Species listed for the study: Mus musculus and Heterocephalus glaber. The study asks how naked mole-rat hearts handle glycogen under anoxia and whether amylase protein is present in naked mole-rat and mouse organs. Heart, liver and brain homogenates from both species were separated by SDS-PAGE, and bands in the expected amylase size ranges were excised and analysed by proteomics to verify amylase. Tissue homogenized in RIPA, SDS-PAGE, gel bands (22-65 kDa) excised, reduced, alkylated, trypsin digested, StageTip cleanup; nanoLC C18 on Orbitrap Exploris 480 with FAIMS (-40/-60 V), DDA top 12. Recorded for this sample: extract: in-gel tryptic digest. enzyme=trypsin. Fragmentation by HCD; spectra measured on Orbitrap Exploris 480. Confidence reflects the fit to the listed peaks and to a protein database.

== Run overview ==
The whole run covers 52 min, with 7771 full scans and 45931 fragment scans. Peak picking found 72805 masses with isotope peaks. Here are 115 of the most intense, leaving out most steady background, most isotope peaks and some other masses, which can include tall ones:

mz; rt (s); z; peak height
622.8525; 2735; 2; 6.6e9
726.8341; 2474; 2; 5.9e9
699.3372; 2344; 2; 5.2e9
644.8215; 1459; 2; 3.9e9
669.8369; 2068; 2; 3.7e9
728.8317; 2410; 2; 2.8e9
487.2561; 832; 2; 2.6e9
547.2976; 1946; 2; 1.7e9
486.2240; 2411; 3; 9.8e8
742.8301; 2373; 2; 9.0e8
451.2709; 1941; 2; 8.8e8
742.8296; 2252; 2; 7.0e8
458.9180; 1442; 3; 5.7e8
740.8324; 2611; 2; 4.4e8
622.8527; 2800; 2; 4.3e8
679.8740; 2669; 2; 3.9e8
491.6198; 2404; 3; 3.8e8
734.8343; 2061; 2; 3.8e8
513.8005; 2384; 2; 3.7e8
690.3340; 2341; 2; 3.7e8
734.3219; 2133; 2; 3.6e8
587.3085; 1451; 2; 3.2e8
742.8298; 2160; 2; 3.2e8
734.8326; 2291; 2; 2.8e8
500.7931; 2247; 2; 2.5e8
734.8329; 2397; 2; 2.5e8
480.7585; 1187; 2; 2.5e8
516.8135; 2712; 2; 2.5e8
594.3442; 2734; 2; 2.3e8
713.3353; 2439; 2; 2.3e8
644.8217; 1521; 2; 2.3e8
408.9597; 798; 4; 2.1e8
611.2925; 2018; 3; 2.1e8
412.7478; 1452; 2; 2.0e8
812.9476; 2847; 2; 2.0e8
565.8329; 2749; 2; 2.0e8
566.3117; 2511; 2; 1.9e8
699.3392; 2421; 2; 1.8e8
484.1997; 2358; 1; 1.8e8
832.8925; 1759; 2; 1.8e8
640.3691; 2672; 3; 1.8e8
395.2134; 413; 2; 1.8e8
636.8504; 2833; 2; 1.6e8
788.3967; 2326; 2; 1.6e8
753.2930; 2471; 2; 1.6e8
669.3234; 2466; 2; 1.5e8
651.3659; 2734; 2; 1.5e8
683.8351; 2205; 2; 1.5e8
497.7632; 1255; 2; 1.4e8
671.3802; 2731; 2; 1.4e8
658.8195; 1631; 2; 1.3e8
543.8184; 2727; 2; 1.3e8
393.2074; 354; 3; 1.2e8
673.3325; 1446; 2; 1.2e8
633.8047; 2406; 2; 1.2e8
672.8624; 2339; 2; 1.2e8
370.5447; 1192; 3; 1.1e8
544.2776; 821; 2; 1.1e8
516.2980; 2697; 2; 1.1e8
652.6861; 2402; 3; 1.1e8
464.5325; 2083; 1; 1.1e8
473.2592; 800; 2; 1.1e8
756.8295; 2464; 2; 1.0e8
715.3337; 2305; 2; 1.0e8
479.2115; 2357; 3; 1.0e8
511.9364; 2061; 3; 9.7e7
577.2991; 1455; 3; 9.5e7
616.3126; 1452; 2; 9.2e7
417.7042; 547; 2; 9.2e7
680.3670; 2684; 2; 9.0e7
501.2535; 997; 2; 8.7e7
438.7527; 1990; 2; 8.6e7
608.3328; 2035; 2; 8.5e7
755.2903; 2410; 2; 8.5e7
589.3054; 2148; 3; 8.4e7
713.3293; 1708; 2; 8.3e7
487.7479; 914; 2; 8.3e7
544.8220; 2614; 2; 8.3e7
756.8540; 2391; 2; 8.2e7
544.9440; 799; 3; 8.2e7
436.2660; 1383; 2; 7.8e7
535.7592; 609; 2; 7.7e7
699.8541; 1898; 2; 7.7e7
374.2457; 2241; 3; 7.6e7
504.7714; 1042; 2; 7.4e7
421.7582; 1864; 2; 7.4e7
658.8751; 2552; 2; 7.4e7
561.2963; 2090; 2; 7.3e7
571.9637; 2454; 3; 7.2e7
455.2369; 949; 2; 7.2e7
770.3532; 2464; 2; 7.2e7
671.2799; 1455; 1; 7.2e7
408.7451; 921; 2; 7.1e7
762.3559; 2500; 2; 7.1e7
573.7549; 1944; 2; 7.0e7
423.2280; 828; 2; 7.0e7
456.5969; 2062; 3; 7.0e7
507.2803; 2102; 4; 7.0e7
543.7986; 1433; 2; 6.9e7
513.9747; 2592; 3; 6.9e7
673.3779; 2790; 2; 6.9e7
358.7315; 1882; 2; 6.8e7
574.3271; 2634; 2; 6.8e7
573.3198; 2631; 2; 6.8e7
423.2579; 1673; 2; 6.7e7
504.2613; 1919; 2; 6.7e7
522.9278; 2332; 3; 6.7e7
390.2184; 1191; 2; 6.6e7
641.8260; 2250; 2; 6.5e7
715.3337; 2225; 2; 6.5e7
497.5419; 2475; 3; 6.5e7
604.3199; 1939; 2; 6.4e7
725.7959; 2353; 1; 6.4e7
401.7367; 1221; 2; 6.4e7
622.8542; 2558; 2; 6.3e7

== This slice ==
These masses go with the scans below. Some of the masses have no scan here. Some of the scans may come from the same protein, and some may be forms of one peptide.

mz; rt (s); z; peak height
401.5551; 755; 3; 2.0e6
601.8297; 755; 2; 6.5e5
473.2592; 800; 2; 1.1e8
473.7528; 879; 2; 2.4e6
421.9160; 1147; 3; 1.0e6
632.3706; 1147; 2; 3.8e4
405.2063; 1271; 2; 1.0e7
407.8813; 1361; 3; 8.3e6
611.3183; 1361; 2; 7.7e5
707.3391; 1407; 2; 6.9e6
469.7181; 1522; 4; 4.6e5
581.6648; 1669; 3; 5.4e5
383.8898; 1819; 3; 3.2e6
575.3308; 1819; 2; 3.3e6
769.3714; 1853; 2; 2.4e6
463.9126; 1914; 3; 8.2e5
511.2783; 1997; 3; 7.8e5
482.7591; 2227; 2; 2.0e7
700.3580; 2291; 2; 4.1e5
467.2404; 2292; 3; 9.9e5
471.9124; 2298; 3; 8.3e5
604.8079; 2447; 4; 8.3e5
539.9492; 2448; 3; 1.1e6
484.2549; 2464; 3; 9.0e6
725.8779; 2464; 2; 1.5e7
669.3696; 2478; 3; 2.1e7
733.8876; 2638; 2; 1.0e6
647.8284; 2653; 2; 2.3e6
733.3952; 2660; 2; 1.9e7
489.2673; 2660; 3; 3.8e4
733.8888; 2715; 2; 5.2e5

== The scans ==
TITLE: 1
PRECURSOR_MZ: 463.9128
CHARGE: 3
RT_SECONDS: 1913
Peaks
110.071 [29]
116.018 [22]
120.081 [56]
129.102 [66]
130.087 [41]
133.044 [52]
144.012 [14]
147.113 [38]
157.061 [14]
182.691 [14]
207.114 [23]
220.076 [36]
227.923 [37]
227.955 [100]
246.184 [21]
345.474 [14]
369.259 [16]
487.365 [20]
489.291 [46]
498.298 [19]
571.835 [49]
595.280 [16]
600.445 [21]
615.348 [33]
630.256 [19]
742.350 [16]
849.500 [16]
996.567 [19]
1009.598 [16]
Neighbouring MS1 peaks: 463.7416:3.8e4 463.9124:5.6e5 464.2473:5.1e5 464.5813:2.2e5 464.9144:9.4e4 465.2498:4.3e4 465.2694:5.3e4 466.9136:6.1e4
Peak assignments:
147.113 → y1
246.184 → y2
487.365 → y4
600.445 → y5
369.259 → y6^2+
498.298 → y8^2+
571.835 → y9^2+
615.348 → y10^2+
129.102 → y1-H2O
130.087 → y1-NH3
489.291 → y8-H2O^2+
133.044 → a1
220.076 → a2
110.071 → imm H
120.081 → imm F
Peptide call: C(+57.02)SFEEHIKLVK - very strong, 99%
Source protein: Albumin (Alb, A0AAX6NVW4, Heterocephalus glaber)

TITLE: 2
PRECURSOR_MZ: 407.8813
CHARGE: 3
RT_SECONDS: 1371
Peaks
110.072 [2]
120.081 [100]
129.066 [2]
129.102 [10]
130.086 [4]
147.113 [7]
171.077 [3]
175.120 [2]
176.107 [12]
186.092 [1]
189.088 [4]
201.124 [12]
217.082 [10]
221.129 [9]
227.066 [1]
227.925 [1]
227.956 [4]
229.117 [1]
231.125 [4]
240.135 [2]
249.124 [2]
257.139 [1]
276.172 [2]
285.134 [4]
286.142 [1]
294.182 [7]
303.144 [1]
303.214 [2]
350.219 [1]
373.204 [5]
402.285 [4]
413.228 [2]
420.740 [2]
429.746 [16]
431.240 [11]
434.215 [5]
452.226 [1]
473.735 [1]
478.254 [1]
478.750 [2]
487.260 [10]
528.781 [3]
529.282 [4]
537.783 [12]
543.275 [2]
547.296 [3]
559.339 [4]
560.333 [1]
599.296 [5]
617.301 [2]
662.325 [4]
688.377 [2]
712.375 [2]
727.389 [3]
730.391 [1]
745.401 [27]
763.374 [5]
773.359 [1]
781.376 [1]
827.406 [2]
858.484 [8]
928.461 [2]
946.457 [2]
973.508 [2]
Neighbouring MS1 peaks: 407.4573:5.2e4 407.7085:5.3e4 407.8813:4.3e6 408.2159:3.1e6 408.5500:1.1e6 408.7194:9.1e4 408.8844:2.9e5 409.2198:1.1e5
Peak assignments:
147.113 → y1
294.182 → y2
431.240 → y3
559.339 → y4
688.377 → y5
745.401 → y6
373.204 → y6^2+
858.484 → y7
429.746 → y7^2+
973.508 → y8
487.260 → y8^2+
537.783 → y9^2+
249.124 → b2
928.461 → b8
129.102 → y1-H2O
130.086 → y1-NH3
276.172 → y2-H2O
413.228 → y3-H2O
727.389 → y6-H2O
420.740 → y7-H2O^2+
478.254 → y8-H2O^2+
478.750 → y8-NH3^2+
528.781 → y9-H2O^2+
221.129 → a2
189.088 → internal TD-CO
201.124 → internal DL-CO
217.082 → internal TD
229.117 → internal DL
257.139 → internal HF-CO
285.134 → internal HF
286.142 → internal DLG
452.226 → internal GEKH
110.072 → imm H
120.081 → imm F
529.282 → y9-H2O^2+ isotope
Peptide call: FTDLGEKHFK - very strong, 99%
Source protein: Albumin (Alb, A0AAX6NVW4, Heterocephalus glaber)

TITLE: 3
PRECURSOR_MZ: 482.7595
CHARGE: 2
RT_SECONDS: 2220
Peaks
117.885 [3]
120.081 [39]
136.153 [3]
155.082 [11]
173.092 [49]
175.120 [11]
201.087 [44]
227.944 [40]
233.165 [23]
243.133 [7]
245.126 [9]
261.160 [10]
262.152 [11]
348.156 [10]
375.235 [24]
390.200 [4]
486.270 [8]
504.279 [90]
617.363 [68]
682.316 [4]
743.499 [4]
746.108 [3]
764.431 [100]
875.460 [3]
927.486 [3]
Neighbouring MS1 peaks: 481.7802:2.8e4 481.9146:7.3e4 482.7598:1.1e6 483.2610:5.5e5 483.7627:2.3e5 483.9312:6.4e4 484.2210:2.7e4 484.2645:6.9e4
Peak assignments:
175.120 → y1
262.152 → y2
375.235 → y3
504.279 → y4
617.363 → y5
764.431 → y6
201.087 → b2
348.156 → b3
245.126 → y2-NH3
486.270 → y4-H2O
875.460 → y7-H2O
173.092 → a2
233.165 → internal FI-CO
243.133 → internal IE
261.160 → internal FI
120.081 → imm F
Peptide call: AEFIEISR - very strong, 99%
Source protein: Albumin (Alb, A0AAX6NVW4, Heterocephalus glaber)

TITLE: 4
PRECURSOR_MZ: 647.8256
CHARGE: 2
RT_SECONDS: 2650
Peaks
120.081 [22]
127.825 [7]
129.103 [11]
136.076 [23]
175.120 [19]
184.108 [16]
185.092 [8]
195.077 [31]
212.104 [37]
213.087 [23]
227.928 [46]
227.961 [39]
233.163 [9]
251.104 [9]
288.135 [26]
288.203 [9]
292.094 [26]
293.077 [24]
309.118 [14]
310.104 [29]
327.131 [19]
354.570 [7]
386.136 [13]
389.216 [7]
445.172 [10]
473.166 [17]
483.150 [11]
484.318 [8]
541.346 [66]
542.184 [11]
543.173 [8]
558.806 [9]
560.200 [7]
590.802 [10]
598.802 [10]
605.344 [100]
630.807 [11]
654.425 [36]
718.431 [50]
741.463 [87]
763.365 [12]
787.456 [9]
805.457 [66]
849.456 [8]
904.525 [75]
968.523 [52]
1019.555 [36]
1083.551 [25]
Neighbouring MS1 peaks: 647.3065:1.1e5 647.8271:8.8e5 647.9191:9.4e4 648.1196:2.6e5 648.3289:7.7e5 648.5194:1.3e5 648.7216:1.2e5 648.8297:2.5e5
Peak assignments:
175.120 → y1
288.203 → y2
605.344 → y5
718.431 → y6
805.457 → y7
968.523 → y8
1083.551 → y9
590.802 → y10^2+
212.104 → b2
327.131 → b3
541.346 → y5-CH4SO
654.425 → y6-CH4SO
741.463 → y7-CH4SO
787.456 → y7-H2O
904.525 → y8-CH4SO
1019.555 → y9-CH4SO
558.806 → y10-CH4SO^2+
195.077 → b2-NH3
309.118 → b3-H2O
310.104 → b3-NH3
473.166 → b4-NH3
560.200 → b5-NH3
184.108 → a2
185.092 → internal PD-CO
213.087 → internal PD
251.104 → internal YS
136.076 → imm Y
Peptide call: NPDYSIGM(+15.99)LLR - very strong, 99%
Source protein: Albumin (Alb, A0AAX6NVW4, Heterocephalus glaber)

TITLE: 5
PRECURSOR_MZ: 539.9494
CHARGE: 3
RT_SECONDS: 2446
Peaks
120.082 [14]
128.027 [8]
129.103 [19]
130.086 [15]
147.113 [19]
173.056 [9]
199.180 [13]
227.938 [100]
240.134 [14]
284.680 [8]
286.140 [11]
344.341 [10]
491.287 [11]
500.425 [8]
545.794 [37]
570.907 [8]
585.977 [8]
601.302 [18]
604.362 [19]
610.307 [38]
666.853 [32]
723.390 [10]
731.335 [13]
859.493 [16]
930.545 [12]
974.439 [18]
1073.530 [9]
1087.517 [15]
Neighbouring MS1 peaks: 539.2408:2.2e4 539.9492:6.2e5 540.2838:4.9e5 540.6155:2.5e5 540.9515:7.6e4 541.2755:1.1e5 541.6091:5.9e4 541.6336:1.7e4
Peak assignments:
147.113 → y1
859.493 → y8
930.545 → y9
545.794 → y10^2+
610.307 → y11^2+
666.853 → y12^2+
723.390 → y13^2+
173.056 → b2
286.140 → b3
129.103 → y1-H2O
130.086 → y1-NH3
1073.530 → y10-NH3
601.302 → y11-H2O^2+
Peptide call: GDLLEC(+57.02)AADRASLVK - very strong, 99%
Source protein: Albumin (Alb, A0AAX6NVW4, Heterocephalus glaber)

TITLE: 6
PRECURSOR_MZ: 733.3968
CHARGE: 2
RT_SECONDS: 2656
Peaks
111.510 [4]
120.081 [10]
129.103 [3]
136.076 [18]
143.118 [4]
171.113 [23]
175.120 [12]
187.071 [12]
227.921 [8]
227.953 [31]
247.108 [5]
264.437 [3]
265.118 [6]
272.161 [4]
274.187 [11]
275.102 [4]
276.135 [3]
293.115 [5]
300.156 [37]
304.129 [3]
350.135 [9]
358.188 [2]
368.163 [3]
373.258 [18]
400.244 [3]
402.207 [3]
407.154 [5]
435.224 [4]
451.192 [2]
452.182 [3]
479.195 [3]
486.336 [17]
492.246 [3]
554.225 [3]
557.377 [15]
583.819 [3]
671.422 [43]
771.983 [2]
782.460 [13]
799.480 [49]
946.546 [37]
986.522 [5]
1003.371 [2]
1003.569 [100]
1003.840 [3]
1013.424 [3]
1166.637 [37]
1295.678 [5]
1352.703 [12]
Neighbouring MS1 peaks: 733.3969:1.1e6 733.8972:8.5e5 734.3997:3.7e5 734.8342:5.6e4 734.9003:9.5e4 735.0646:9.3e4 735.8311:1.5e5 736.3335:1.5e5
Peak assignments:
175.120 → y1
274.187 → y2
373.258 → y3
486.336 → y4
557.377 → y5
671.422 → y6
799.480 → y7
400.244 → y7^2+
946.546 → y8
1003.569 → y9
1166.637 → y10
583.819 → y10^2+
1295.678 → y11
1352.703 → y12
171.113 → b2
300.156 → b3
782.460 → y7-NH3
143.118 → a2
272.161 → a3
187.071 → internal GE
265.118 → internal EY-CO
275.102 → internal EY-H2O
276.135 → internal FQ
293.115 → internal EY
350.135 → internal GEY
368.163 → internal YGF
407.154 → internal GEYG
120.081 → imm F
136.076 → imm Y
Peptide call: LGEYGFQNALVVR - very strong, 99%
Source protein: Albumin (Alb, A0AAX6NVW4, Heterocephalus glaber)

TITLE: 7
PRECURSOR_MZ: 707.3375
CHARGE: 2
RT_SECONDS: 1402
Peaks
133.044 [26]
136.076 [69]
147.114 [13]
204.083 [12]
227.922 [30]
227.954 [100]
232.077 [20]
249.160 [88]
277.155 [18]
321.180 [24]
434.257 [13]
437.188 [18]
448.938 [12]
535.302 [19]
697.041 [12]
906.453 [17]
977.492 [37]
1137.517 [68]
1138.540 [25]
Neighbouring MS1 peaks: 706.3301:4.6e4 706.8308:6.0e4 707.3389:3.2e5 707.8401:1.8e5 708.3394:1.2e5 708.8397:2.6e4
Peak assignments:
147.114 → y1
321.180 → y3
434.257 → y4
535.302 → y5
906.453 → y8
977.492 → y9
1137.517 → y10
277.155 → b2
437.188 → b3
249.160 → a2
232.077 → internal C(+57.02)A
133.044 → imm C(cam)
136.076 → imm Y
Peptide call: YIC(+57.02)ANQETISSK - very strong, 99%
Source protein: Albumin (Alb, A0AAX6NVW4, Heterocephalus glaber)

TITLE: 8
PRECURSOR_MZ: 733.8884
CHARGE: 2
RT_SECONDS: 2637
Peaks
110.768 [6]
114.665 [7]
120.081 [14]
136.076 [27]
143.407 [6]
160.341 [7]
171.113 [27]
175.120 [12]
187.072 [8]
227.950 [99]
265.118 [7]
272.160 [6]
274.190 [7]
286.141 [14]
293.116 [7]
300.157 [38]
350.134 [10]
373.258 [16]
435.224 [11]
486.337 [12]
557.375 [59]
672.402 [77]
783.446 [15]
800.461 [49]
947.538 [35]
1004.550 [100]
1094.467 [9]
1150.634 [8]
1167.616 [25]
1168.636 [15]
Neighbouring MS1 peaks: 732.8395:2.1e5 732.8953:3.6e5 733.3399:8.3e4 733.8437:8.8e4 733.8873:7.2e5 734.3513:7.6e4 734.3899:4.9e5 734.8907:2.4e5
Compared with scan 6, the neutral mass is about 0.98 Da heavier. The peaks in common include scan 6's b2, b3, y1, y2, y3, y4 and y5. Moved by the same mass: that scan's y6 to 672.402, y7 to 800.461, y8 to 947.538, y9 to 1004.550, y10 to 1167.616.
Peak assignments:
175.120 → y1
274.190 → y2
373.258 → y3
486.337 → y4
557.375 → y5
672.402 → y6
800.461 → y7
947.538 → y8
1004.550 → y9
1167.616 → y10
171.113 → b2
300.157 → b3
783.446 → y7-NH3
272.160 → a3
187.072 → internal GE
265.118 → internal EY-CO
293.116 → internal EY
350.134 → internal GEY
120.081 → imm F
136.076 → imm Y
Peptide call: LGEYGFQN(+0.98)ALVVR - very strong, 99%
Source protein: Albumin (Alb, A0AAX6NVW4, Heterocephalus glaber)

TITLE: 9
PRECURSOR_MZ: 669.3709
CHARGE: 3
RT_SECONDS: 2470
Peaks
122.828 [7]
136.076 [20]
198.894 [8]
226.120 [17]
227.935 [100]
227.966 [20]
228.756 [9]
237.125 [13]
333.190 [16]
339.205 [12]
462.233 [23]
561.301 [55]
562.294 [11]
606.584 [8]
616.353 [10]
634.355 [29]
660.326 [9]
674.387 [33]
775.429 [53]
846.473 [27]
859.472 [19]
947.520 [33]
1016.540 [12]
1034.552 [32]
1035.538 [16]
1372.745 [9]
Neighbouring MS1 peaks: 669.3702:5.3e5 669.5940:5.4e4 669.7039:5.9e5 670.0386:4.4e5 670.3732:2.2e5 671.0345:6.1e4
Peak assignments:
333.190 → y3
462.233 → y4
561.301 → y5
674.387 → y6
775.429 → y7
846.473 → y8
947.520 → y9
1034.552 → y10
1372.745 → y13
634.355 → b5
859.472 → b7
1016.540 → y10-H2O
616.353 → b5-H2O
237.125 → a2
226.120 → internal PQ
339.205 → internal IPQ
136.076 → imm Y
Peptide call: YTQKIPQISTATLVEASR - very strong, 99%
Source protein: Albumin (Alb, A0AAX6NVW4, Heterocephalus glaber)

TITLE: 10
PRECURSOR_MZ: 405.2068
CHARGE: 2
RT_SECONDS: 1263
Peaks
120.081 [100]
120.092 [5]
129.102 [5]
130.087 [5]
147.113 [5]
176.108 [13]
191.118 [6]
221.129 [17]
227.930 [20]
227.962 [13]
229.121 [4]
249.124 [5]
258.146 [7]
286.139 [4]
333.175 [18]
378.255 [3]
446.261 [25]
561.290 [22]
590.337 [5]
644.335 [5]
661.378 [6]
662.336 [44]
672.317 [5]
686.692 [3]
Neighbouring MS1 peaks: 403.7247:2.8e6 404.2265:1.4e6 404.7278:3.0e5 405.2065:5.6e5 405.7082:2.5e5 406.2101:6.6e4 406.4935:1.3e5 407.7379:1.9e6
Compared with scan 2, this peptide measures about 412.22 Da lighter. Recurring here: that scan's b2 and y1. Moved by the same mass: that scan's y6 to 333.175 (y3 here), y7 to 446.261 (y4 here), y8 to 561.290 (y5 here).
Peak assignments:
147.113 → y1
333.175 → y3
446.261 → y4
561.290 → y5
662.336 → y6
249.124 → b2
129.102 → y1-H2O
130.087 → y1-NH3
258.146 → y2-H2O
221.129 → a2
286.139 → internal DLG
120.081 → imm F
Peptide call: FTDLGEK - very strong, 99%
Source protein: Albumin (Alb, A0AAX6NVW4, Heterocephalus glaber)

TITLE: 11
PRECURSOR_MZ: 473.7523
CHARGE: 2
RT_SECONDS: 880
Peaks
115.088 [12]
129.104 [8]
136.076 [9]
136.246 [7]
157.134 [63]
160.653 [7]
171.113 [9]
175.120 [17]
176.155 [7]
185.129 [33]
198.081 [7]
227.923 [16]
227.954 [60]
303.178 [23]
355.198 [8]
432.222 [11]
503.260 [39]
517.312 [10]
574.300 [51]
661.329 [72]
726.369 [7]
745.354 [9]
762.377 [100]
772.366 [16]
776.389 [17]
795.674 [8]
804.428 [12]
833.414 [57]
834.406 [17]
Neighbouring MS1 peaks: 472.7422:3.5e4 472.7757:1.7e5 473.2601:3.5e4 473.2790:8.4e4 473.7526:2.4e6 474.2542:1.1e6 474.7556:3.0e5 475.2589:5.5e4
Peak assignments:
175.120 → y1
303.178 → y2
432.222 → y3
503.260 → y4
574.300 → y5
661.329 → y6
762.377 → y7
185.129 → b2
745.354 → y7-NH3
355.198 → b4-H2O
157.134 → a2
Peptide call: ALTSAAQ(+0.98)QR - strong, 90%; alternatively ALTSAAQQ(+0.98)R - very weak, 5%
Same sequence; the site is what is uncertain.
Source protein: Albumin (Alb, A0AAX6NVW4, Heterocephalus glaber)

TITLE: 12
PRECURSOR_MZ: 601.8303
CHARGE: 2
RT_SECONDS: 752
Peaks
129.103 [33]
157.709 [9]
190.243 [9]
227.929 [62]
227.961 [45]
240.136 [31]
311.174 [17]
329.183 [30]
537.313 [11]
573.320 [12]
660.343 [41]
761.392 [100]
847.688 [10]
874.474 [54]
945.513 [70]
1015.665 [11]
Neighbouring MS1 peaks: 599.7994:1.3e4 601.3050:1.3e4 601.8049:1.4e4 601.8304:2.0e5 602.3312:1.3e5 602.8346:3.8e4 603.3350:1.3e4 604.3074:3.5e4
Peak assignments:
660.343 → y6
761.392 → y7
874.474 → y8
945.513 → y9
537.313 → y10^2+
329.183 → b3
240.136 → b2-H2O
311.174 → b3-H2O
Peptide call: EKALTSAAQQR - very strong, 99%
Source protein: Albumin (Alb, A0AAX6NVW4, Heterocephalus glaber)

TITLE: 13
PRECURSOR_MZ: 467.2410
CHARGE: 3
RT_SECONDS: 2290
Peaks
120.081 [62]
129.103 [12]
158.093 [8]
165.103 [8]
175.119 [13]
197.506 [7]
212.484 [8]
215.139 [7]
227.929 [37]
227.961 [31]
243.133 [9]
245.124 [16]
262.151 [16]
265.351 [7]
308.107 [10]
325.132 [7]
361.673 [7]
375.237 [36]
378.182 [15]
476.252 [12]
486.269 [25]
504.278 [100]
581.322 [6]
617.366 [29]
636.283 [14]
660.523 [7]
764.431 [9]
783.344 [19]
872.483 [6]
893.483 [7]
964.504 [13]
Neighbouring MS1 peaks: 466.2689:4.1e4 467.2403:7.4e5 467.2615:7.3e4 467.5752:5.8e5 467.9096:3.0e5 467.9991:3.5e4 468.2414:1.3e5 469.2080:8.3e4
Relative to scan 3, the neutral mass is about 435.20 Da heavier. Shared peaks include scan 3's y1, y2, y3, y4, y5 and y6. Moved by the same mass: scan 3's b2 to 636.283 (b5 here), b3 to 783.344 (b6 here).
Peak assignments:
175.119 → y1
262.151 → y2
375.237 → y3
504.278 → y4
617.366 → y5
764.431 → y6
964.504 → y8
308.107 → b2
636.283 → b5
783.344 → b6
158.093 → y1-NH3
245.124 → y2-NH3
486.269 → y4-H2O
215.139 → internal IE-CO
243.133 → internal IE
476.252 → internal KAEF
120.081 → imm F
Peptide call: FC(+57.02)KAEFIEISR - very strong, 99%
Source protein: Albumin (Alb, A0AAX6NVW4, Heterocephalus glaber)

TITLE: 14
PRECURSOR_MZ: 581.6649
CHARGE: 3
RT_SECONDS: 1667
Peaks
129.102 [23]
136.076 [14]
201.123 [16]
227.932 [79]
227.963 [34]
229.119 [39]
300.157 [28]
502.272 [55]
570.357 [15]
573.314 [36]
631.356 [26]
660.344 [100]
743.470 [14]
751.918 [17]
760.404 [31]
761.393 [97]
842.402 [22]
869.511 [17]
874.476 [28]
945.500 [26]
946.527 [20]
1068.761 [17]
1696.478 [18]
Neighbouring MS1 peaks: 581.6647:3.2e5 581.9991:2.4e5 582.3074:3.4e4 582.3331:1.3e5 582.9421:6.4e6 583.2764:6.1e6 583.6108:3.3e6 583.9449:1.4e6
Compared with scan 12, the neutral mass is about 540.33 Da heavier. Shared peaks include scan 12's y6, y7 and y8. Moved by the same mass: that scan's b3 to 869.511 (b8 here).
Peak assignments:
502.272 → y4
573.314 → y5
660.344 → y6
761.393 → y7
874.476 → y8
229.119 → b2
300.157 → b3
869.511 → b8
201.123 → a2
Peptide call: LDALKEKALTSAAQQR - very strong, 99%
Source protein: Albumin (Alb, A0AAX6NVW4, Heterocephalus glaber)

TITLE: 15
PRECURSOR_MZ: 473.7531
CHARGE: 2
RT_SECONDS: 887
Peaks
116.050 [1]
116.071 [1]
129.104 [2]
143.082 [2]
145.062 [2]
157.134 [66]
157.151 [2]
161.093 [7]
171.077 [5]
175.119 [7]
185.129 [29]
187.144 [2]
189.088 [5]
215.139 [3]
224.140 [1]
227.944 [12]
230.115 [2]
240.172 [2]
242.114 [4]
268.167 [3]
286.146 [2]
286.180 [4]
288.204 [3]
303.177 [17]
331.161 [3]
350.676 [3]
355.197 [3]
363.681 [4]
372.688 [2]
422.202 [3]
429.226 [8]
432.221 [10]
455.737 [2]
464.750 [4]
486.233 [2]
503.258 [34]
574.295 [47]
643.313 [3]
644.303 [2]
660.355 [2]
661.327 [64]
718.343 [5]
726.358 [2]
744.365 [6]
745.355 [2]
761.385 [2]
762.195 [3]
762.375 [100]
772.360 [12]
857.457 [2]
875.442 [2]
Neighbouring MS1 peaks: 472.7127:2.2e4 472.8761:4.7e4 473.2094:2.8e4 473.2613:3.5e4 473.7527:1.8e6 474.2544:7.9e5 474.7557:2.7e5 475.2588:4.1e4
Same precursor as scan 11 and at about the same time. Recurring here: scan 11's b2, y1, y2, y3, y4, y5, y6 and y7.
Peak assignments:
175.119 → y1
303.177 → y2
432.221 → y3
503.258 → y4
574.295 → y5
661.327 → y6
762.375 → y7
185.129 → b2
286.180 → b3
486.233 → y4-NH3
643.313 → y6-H2O
644.303 → y6-NH3
744.365 → y7-H2O
745.355 → y7-NH3
372.688 → y7-H2O^2+
429.226 → y8-H2O^2+
268.167 → b3-H2O
355.197 → b4-H2O
157.134 → a2
464.750 → prec-H2O^2+
143.082 → internal AA
161.093 → internal TS-CO
171.077 → internal TS-H2O
187.144 → internal LT-CO
189.088 → internal TS
215.139 → internal LT
230.115 → internal SAA
331.161 → internal TSAA
Peptide call: ALTSAAQ(+0.98)QR - very strong, 98%
Source protein: Albumin (Alb, A0AAX6NVW4, Heterocephalus glaber)

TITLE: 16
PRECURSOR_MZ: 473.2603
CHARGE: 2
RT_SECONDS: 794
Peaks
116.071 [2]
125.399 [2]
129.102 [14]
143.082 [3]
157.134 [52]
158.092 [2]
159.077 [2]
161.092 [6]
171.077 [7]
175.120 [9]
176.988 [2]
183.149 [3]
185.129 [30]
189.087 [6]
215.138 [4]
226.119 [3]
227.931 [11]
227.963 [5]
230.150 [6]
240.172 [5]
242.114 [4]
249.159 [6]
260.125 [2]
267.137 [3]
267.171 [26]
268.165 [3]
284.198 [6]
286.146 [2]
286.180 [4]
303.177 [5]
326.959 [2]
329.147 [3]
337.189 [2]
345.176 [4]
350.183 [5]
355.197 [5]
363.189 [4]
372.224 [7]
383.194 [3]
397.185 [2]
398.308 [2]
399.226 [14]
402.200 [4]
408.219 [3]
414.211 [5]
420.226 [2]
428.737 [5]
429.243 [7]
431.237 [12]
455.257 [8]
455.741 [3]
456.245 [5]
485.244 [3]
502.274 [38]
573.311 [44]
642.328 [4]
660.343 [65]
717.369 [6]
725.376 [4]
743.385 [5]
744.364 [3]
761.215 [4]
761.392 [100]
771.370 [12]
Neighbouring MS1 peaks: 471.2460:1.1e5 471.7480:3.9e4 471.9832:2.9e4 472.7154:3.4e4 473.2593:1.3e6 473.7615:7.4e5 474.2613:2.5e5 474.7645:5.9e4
Against scan 11, the neutral mass is about 0.98 Da lighter. The peaks in common include scan 11's b2, y1 and y2. Shifted by that mass: that scan's y3 to 431.237, y4 to 502.274, y5 to 573.311, y6 to 660.343, y7 to 761.392.
Peak assignments:
175.120 → y1
303.177 → y2
431.237 → y3
502.274 → y4
573.311 → y5
660.343 → y6
761.392 → y7
185.129 → b2
286.180 → b3
158.092 → y1-NH3
414.211 → y3-NH3
485.244 → y4-NH3
642.328 → y6-H2O
743.385 → y7-H2O
744.364 → y7-NH3
428.737 → y8-H2O^2+
268.165 → b3-H2O
355.197 → b4-H2O
157.134 → a2
143.082 → internal AA
159.077 → internal SA
161.092 → internal TS-CO
171.077 → internal TS-H2O
189.087 → internal TS
215.138 → internal LT
242.114 → internal TSA-H2O
260.125 → internal TSA
Peptide call: ALTSAAQQR - very strong, 99%
Source protein: Albumin (Alb, A0AAX6NVW4, Heterocephalus glaber)

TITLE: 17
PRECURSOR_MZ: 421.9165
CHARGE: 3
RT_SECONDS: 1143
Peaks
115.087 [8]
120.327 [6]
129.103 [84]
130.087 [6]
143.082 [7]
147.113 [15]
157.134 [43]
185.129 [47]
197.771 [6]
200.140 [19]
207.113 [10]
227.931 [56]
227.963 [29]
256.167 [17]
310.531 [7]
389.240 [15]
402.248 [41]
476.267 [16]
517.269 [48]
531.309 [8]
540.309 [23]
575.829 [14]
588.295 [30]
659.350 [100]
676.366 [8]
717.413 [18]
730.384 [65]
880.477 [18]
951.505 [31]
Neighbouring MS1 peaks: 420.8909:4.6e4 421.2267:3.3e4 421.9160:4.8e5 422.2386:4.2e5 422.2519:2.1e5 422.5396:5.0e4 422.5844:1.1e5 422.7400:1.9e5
Peak assignments:
147.113 → y1
389.240 → y3
717.413 → y6
880.477 → y7
951.505 → y8
476.267 → y8^2+
540.309 → y9^2+
575.829 → y10^2+
185.129 → b2
676.366 → b6
129.103 → y1-H2O
130.087 → y1-NH3
531.309 → y9-H2O^2+
659.350 → b6-NH3
730.384 → b7-NH3
157.134 → a2
200.140 → internal AK
Peptide call: LAKAYEAKLEK - very strong, 99%
Source protein: Albumin (Alb, A0AAX6NVW4, Heterocephalus glaber)

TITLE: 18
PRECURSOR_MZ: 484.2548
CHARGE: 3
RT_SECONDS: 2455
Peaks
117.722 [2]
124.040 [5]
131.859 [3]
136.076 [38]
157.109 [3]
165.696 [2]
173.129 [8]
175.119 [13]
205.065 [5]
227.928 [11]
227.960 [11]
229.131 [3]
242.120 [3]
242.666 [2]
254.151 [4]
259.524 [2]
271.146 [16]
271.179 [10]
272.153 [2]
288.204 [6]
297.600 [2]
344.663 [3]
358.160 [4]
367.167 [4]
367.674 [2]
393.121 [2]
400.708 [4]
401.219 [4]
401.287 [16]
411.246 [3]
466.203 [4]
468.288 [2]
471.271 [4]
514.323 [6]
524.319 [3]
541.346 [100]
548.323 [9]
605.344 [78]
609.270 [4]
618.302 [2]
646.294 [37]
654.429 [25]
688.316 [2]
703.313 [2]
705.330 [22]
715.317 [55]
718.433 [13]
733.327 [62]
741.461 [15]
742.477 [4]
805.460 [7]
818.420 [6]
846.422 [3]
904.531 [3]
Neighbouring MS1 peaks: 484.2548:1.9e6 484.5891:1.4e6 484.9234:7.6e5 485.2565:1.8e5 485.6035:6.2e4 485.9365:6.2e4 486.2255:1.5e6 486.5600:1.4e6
Against scan 4, this peptide measures about 156.11 Da heavier. Shared peaks include scan 4's y1, y2, y5, y6 and y7.
Peak assignments:
175.119 → y1
288.204 → y2
401.287 → y3
548.323 → y4
605.344 → y5
718.433 → y6
805.460 → y7
242.120 → b4^2+
646.294 → b5
733.327 → b6
367.167 → b6^2+
157.109 → y1-H2O
271.179 → y2-NH3
541.346 → y5-CH4SO
654.429 → y6-CH4SO
741.461 → y7-CH4SO
904.531 → y8-CH4SO
466.203 → b4-NH3
715.317 → b6-H2O
358.160 → b6-H2O^2+
618.302 → a5
705.330 → a6
205.065 → internal GM(+15.99)
136.076 → imm Y
Peptide call: RNPDYSIGM(+15.99)LLR - very strong, 99%
Source protein: Albumin (Alb, A0AAX6NVW4, Heterocephalus glaber)

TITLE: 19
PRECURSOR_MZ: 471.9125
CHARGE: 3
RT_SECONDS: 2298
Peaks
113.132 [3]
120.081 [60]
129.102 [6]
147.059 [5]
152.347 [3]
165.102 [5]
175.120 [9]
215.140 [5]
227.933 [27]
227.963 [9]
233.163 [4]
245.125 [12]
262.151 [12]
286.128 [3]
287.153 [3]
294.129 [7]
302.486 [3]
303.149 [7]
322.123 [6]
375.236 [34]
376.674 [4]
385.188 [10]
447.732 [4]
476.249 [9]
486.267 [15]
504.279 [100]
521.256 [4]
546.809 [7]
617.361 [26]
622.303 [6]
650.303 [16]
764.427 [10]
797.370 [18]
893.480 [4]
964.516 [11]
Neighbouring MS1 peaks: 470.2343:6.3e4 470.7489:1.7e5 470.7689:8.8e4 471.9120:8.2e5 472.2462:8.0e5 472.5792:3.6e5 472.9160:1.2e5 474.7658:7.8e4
Against scan 13, the neutral mass is about 14.01 Da heavier. The peaks in common include that scan's y1, y2, y3, y4, y5, y6 and y8. Shifted by that mass: scan 13's b2 to 322.123, b5 to 650.303, b6 to 797.370.
Peak assignments:
175.120 → y1
262.151 → y2
375.236 → y3
504.279 → y4
617.361 → y5
764.427 → y6
893.480 → y7
964.516 → y8
546.809 → y9^2+
322.123 → b2
521.256 → b4
650.303 → b5
797.370 → b6
245.125 → y2-NH3
486.267 → y4-H2O
294.129 → a2
622.303 → a5
303.149 → internal C(+71.04)K
476.249 → internal KAEF
120.081 → imm F
Peptide call: FC(+71.04)KAEFIEISR - moderate, 75%; alternatively other - very weak, 25%
Source protein: Albumin (Alb, A0AAX6NVW4, Heterocephalus glaber), if the peptide is right

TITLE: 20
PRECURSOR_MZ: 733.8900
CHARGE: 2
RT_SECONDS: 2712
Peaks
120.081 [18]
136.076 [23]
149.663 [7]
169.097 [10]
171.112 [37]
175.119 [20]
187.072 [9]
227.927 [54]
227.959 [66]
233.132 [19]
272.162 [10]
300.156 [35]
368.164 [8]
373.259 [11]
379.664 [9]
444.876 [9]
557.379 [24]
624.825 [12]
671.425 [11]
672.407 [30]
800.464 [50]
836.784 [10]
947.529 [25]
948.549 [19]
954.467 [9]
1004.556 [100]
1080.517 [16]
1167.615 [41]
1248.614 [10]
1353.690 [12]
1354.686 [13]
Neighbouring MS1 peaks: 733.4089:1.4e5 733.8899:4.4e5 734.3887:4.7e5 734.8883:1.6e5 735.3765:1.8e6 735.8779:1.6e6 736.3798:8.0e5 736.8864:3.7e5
The same precursor as scan 8. The peaks in common include scan 8's y1, y3, y5, y6, y7, y8, y9 and y10.
Peak assignments:
175.119 → y1
373.259 → y3
557.379 → y5
672.407 → y6
800.464 → y7
947.529 → y8
1004.556 → y9
1167.615 → y10
1353.690 → y12
171.112 → b2
300.156 → b3
272.162 → a3
187.072 → internal GE
368.164 → internal YGF
120.081 → imm F
136.076 → imm Y
1354.686 → y12 isotope
Peptide call: LGEYGFQN(+0.98)ALVVR - strong, 90%; alternatively LGEYGFQ(+0.98)NALVVR - very weak, 10%
Same sequence; the site is what is uncertain.
Source protein: Albumin (Alb, A0AAX6NVW4, Heterocephalus glaber)

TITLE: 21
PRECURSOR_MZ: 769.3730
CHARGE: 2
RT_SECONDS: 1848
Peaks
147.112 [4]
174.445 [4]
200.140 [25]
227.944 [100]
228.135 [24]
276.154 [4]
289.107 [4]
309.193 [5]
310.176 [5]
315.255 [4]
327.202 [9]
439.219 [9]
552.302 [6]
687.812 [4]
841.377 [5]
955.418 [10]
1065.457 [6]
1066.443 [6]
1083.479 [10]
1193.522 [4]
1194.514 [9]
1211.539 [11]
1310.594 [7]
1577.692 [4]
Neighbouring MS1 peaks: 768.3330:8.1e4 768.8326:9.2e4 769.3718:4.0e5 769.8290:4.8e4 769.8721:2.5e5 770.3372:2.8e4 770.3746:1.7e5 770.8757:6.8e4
Peak assignments:
147.112 → y1
276.154 → y2
439.219 → y3
552.302 → y4
841.377 → y6
955.418 → y7
1083.479 → y8
1211.539 → y9
1310.594 → y10
228.135 → b2
327.202 → b3
1065.457 → y8-H2O
1066.443 → y8-NH3
1193.522 → y9-H2O
1194.514 → y9-NH3
309.193 → b3-H2O
310.176 → b3-NH3
200.140 → a2
Peptide call: NLVQQNC(+57.02)ELYEK - very strong, 99%
Source protein: Albumin (Alb, A0AAX6NVW4, Heterocephalus glaber)

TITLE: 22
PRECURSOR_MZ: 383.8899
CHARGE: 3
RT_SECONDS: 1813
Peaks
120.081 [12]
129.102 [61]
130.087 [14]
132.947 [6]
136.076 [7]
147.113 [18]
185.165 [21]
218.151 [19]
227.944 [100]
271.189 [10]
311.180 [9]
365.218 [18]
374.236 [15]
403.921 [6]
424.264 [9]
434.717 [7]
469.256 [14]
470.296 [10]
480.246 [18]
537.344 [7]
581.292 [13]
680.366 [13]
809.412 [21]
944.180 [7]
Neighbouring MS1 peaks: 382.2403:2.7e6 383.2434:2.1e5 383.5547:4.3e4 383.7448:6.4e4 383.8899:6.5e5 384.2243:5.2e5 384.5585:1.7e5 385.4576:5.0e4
Peak assignments:
147.113 → y1
218.151 → y2
365.218 → y3
480.246 → y4
581.292 → y5
680.366 → y6
809.412 → y7
469.256 → y8^2+
470.296 → b4
129.102 → y1-H2O
130.087 → y1-NH3
185.165 → a2
120.081 → imm F
Peptide call: LVKEVTDFAK - very strong, 99%
Source protein: Albumin (Alb, A0AAX6NVW4, Heterocephalus glaber)

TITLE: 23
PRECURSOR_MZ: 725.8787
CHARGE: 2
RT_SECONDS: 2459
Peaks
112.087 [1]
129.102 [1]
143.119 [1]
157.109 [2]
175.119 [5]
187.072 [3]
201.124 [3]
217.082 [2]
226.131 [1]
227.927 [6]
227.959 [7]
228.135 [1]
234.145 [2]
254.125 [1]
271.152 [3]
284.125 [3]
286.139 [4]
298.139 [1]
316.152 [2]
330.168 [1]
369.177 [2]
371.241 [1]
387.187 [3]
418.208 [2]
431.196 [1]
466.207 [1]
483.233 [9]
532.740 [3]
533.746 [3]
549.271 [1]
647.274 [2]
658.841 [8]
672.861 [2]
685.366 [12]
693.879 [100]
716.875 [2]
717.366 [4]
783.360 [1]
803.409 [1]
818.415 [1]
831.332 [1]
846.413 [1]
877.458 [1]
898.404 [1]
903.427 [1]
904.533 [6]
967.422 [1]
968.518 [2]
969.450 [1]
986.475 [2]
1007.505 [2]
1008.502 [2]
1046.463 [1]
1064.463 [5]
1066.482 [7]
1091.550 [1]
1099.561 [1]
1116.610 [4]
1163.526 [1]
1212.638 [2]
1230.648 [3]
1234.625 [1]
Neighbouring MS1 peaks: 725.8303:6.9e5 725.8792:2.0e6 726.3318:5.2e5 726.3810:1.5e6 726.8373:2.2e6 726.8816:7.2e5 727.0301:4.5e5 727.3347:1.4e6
Against scan 4, the neutral mass is about 156.11 Da heavier. Recurring here: that scan's y1 and y8. Shifted by that mass: scan 4's b3 to 483.233 (b4 here).
Peak assignments:
175.119 → y1
968.518 → y8
271.152 → b2
483.233 → b4
846.413 → b7
903.427 → b8
157.109 → y1-H2O
904.533 → y8-CH4SO
1116.610 → y10-CH4SO
1230.648 → y11-CH4SO
254.125 → b2-NH3
466.207 → b4-NH3
986.475 → b9-CH4SO
1099.561 → b10-CH4SO
1212.638 → b11-CH4SO
818.415 → a7
693.879 → prec-CH4SO^2+
716.875 → prec-H2O^2+
717.366 → prec-NH3^2+
112.087 → imm R-NH3
Peptide call: RNPDYSIGM(+15.99)LLR - strong, 90%
Source protein: Albumin (Alb, A0AAX6NVW4, Heterocephalus glaber)

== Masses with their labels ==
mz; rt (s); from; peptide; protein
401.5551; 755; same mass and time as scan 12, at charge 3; EKALTSAAQQR; Alb
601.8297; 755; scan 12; EKALTSAAQQR; Alb
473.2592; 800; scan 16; ALTSAAQQR; Alb
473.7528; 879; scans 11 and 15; ALTSAAQ(+0.98)QR; Alb
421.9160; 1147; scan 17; LAKAYEAKLEK; Alb
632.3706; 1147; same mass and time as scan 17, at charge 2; LAKAYEAKLEK; Alb
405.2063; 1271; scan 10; FTDLGEK; Alb
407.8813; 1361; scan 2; FTDLGEKHFK; Alb
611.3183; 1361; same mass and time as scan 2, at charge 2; FTDLGEKHFK; Alb
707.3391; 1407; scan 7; YIC(+57.02)ANQETISSK; Alb
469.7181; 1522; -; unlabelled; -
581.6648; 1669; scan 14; LDALKEKALTSAAQQR; Alb
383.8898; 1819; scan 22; LVKEVTDFAK; Alb
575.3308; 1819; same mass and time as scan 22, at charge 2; LVKEVTDFAK; Alb
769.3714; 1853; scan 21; NLVQQNC(+57.02)ELYEK; Alb
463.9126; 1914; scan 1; C(+57.02)SFEEHIKLVK; Alb
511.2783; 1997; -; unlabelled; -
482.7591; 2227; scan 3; AEFIEISR; Alb
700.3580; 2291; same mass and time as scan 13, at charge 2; FC(+57.02)KAEFIEISR; Alb
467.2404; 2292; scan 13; FC(+57.02)KAEFIEISR; Alb
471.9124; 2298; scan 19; FC(+71.04)KAEFIEISR (uncertain); Alb, if the peptide is right
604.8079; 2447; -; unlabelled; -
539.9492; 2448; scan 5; GDLLEC(+57.02)AADRASLVK; Alb
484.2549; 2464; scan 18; RNPDYSIGM(+15.99)LLR; Alb
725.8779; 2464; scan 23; RNPDYSIGM(+15.99)LLR; Alb
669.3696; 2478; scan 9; YTQKIPQISTATLVEASR; Alb
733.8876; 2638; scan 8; LGEYGFQN(+0.98)ALVVR; Alb
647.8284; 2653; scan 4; NPDYSIGM(+15.99)LLR; Alb
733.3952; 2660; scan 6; LGEYGFQNALVVR; Alb
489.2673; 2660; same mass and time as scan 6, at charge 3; LGEYGFQNALVVR; Alb
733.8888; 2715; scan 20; LGEYGFQN(+0.98)ALVVR (site uncertain); Alb

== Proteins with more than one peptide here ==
- Scans 1, 2, 3, 4, 5, 6, 7, 8, 9, 10, 11, 12, 13, 14, 15, 16, 17, 18, 20, 21, 22 and 23: 17 peptides of Albumin (Alb, A0AAX6NVW4, Heterocephalus glaber). These scans cover residues 49-58, 72-89, 220-235, 261-271, 286-312, 375-397 and 424-466 of its 622 residues. Scan 19 may belong here too.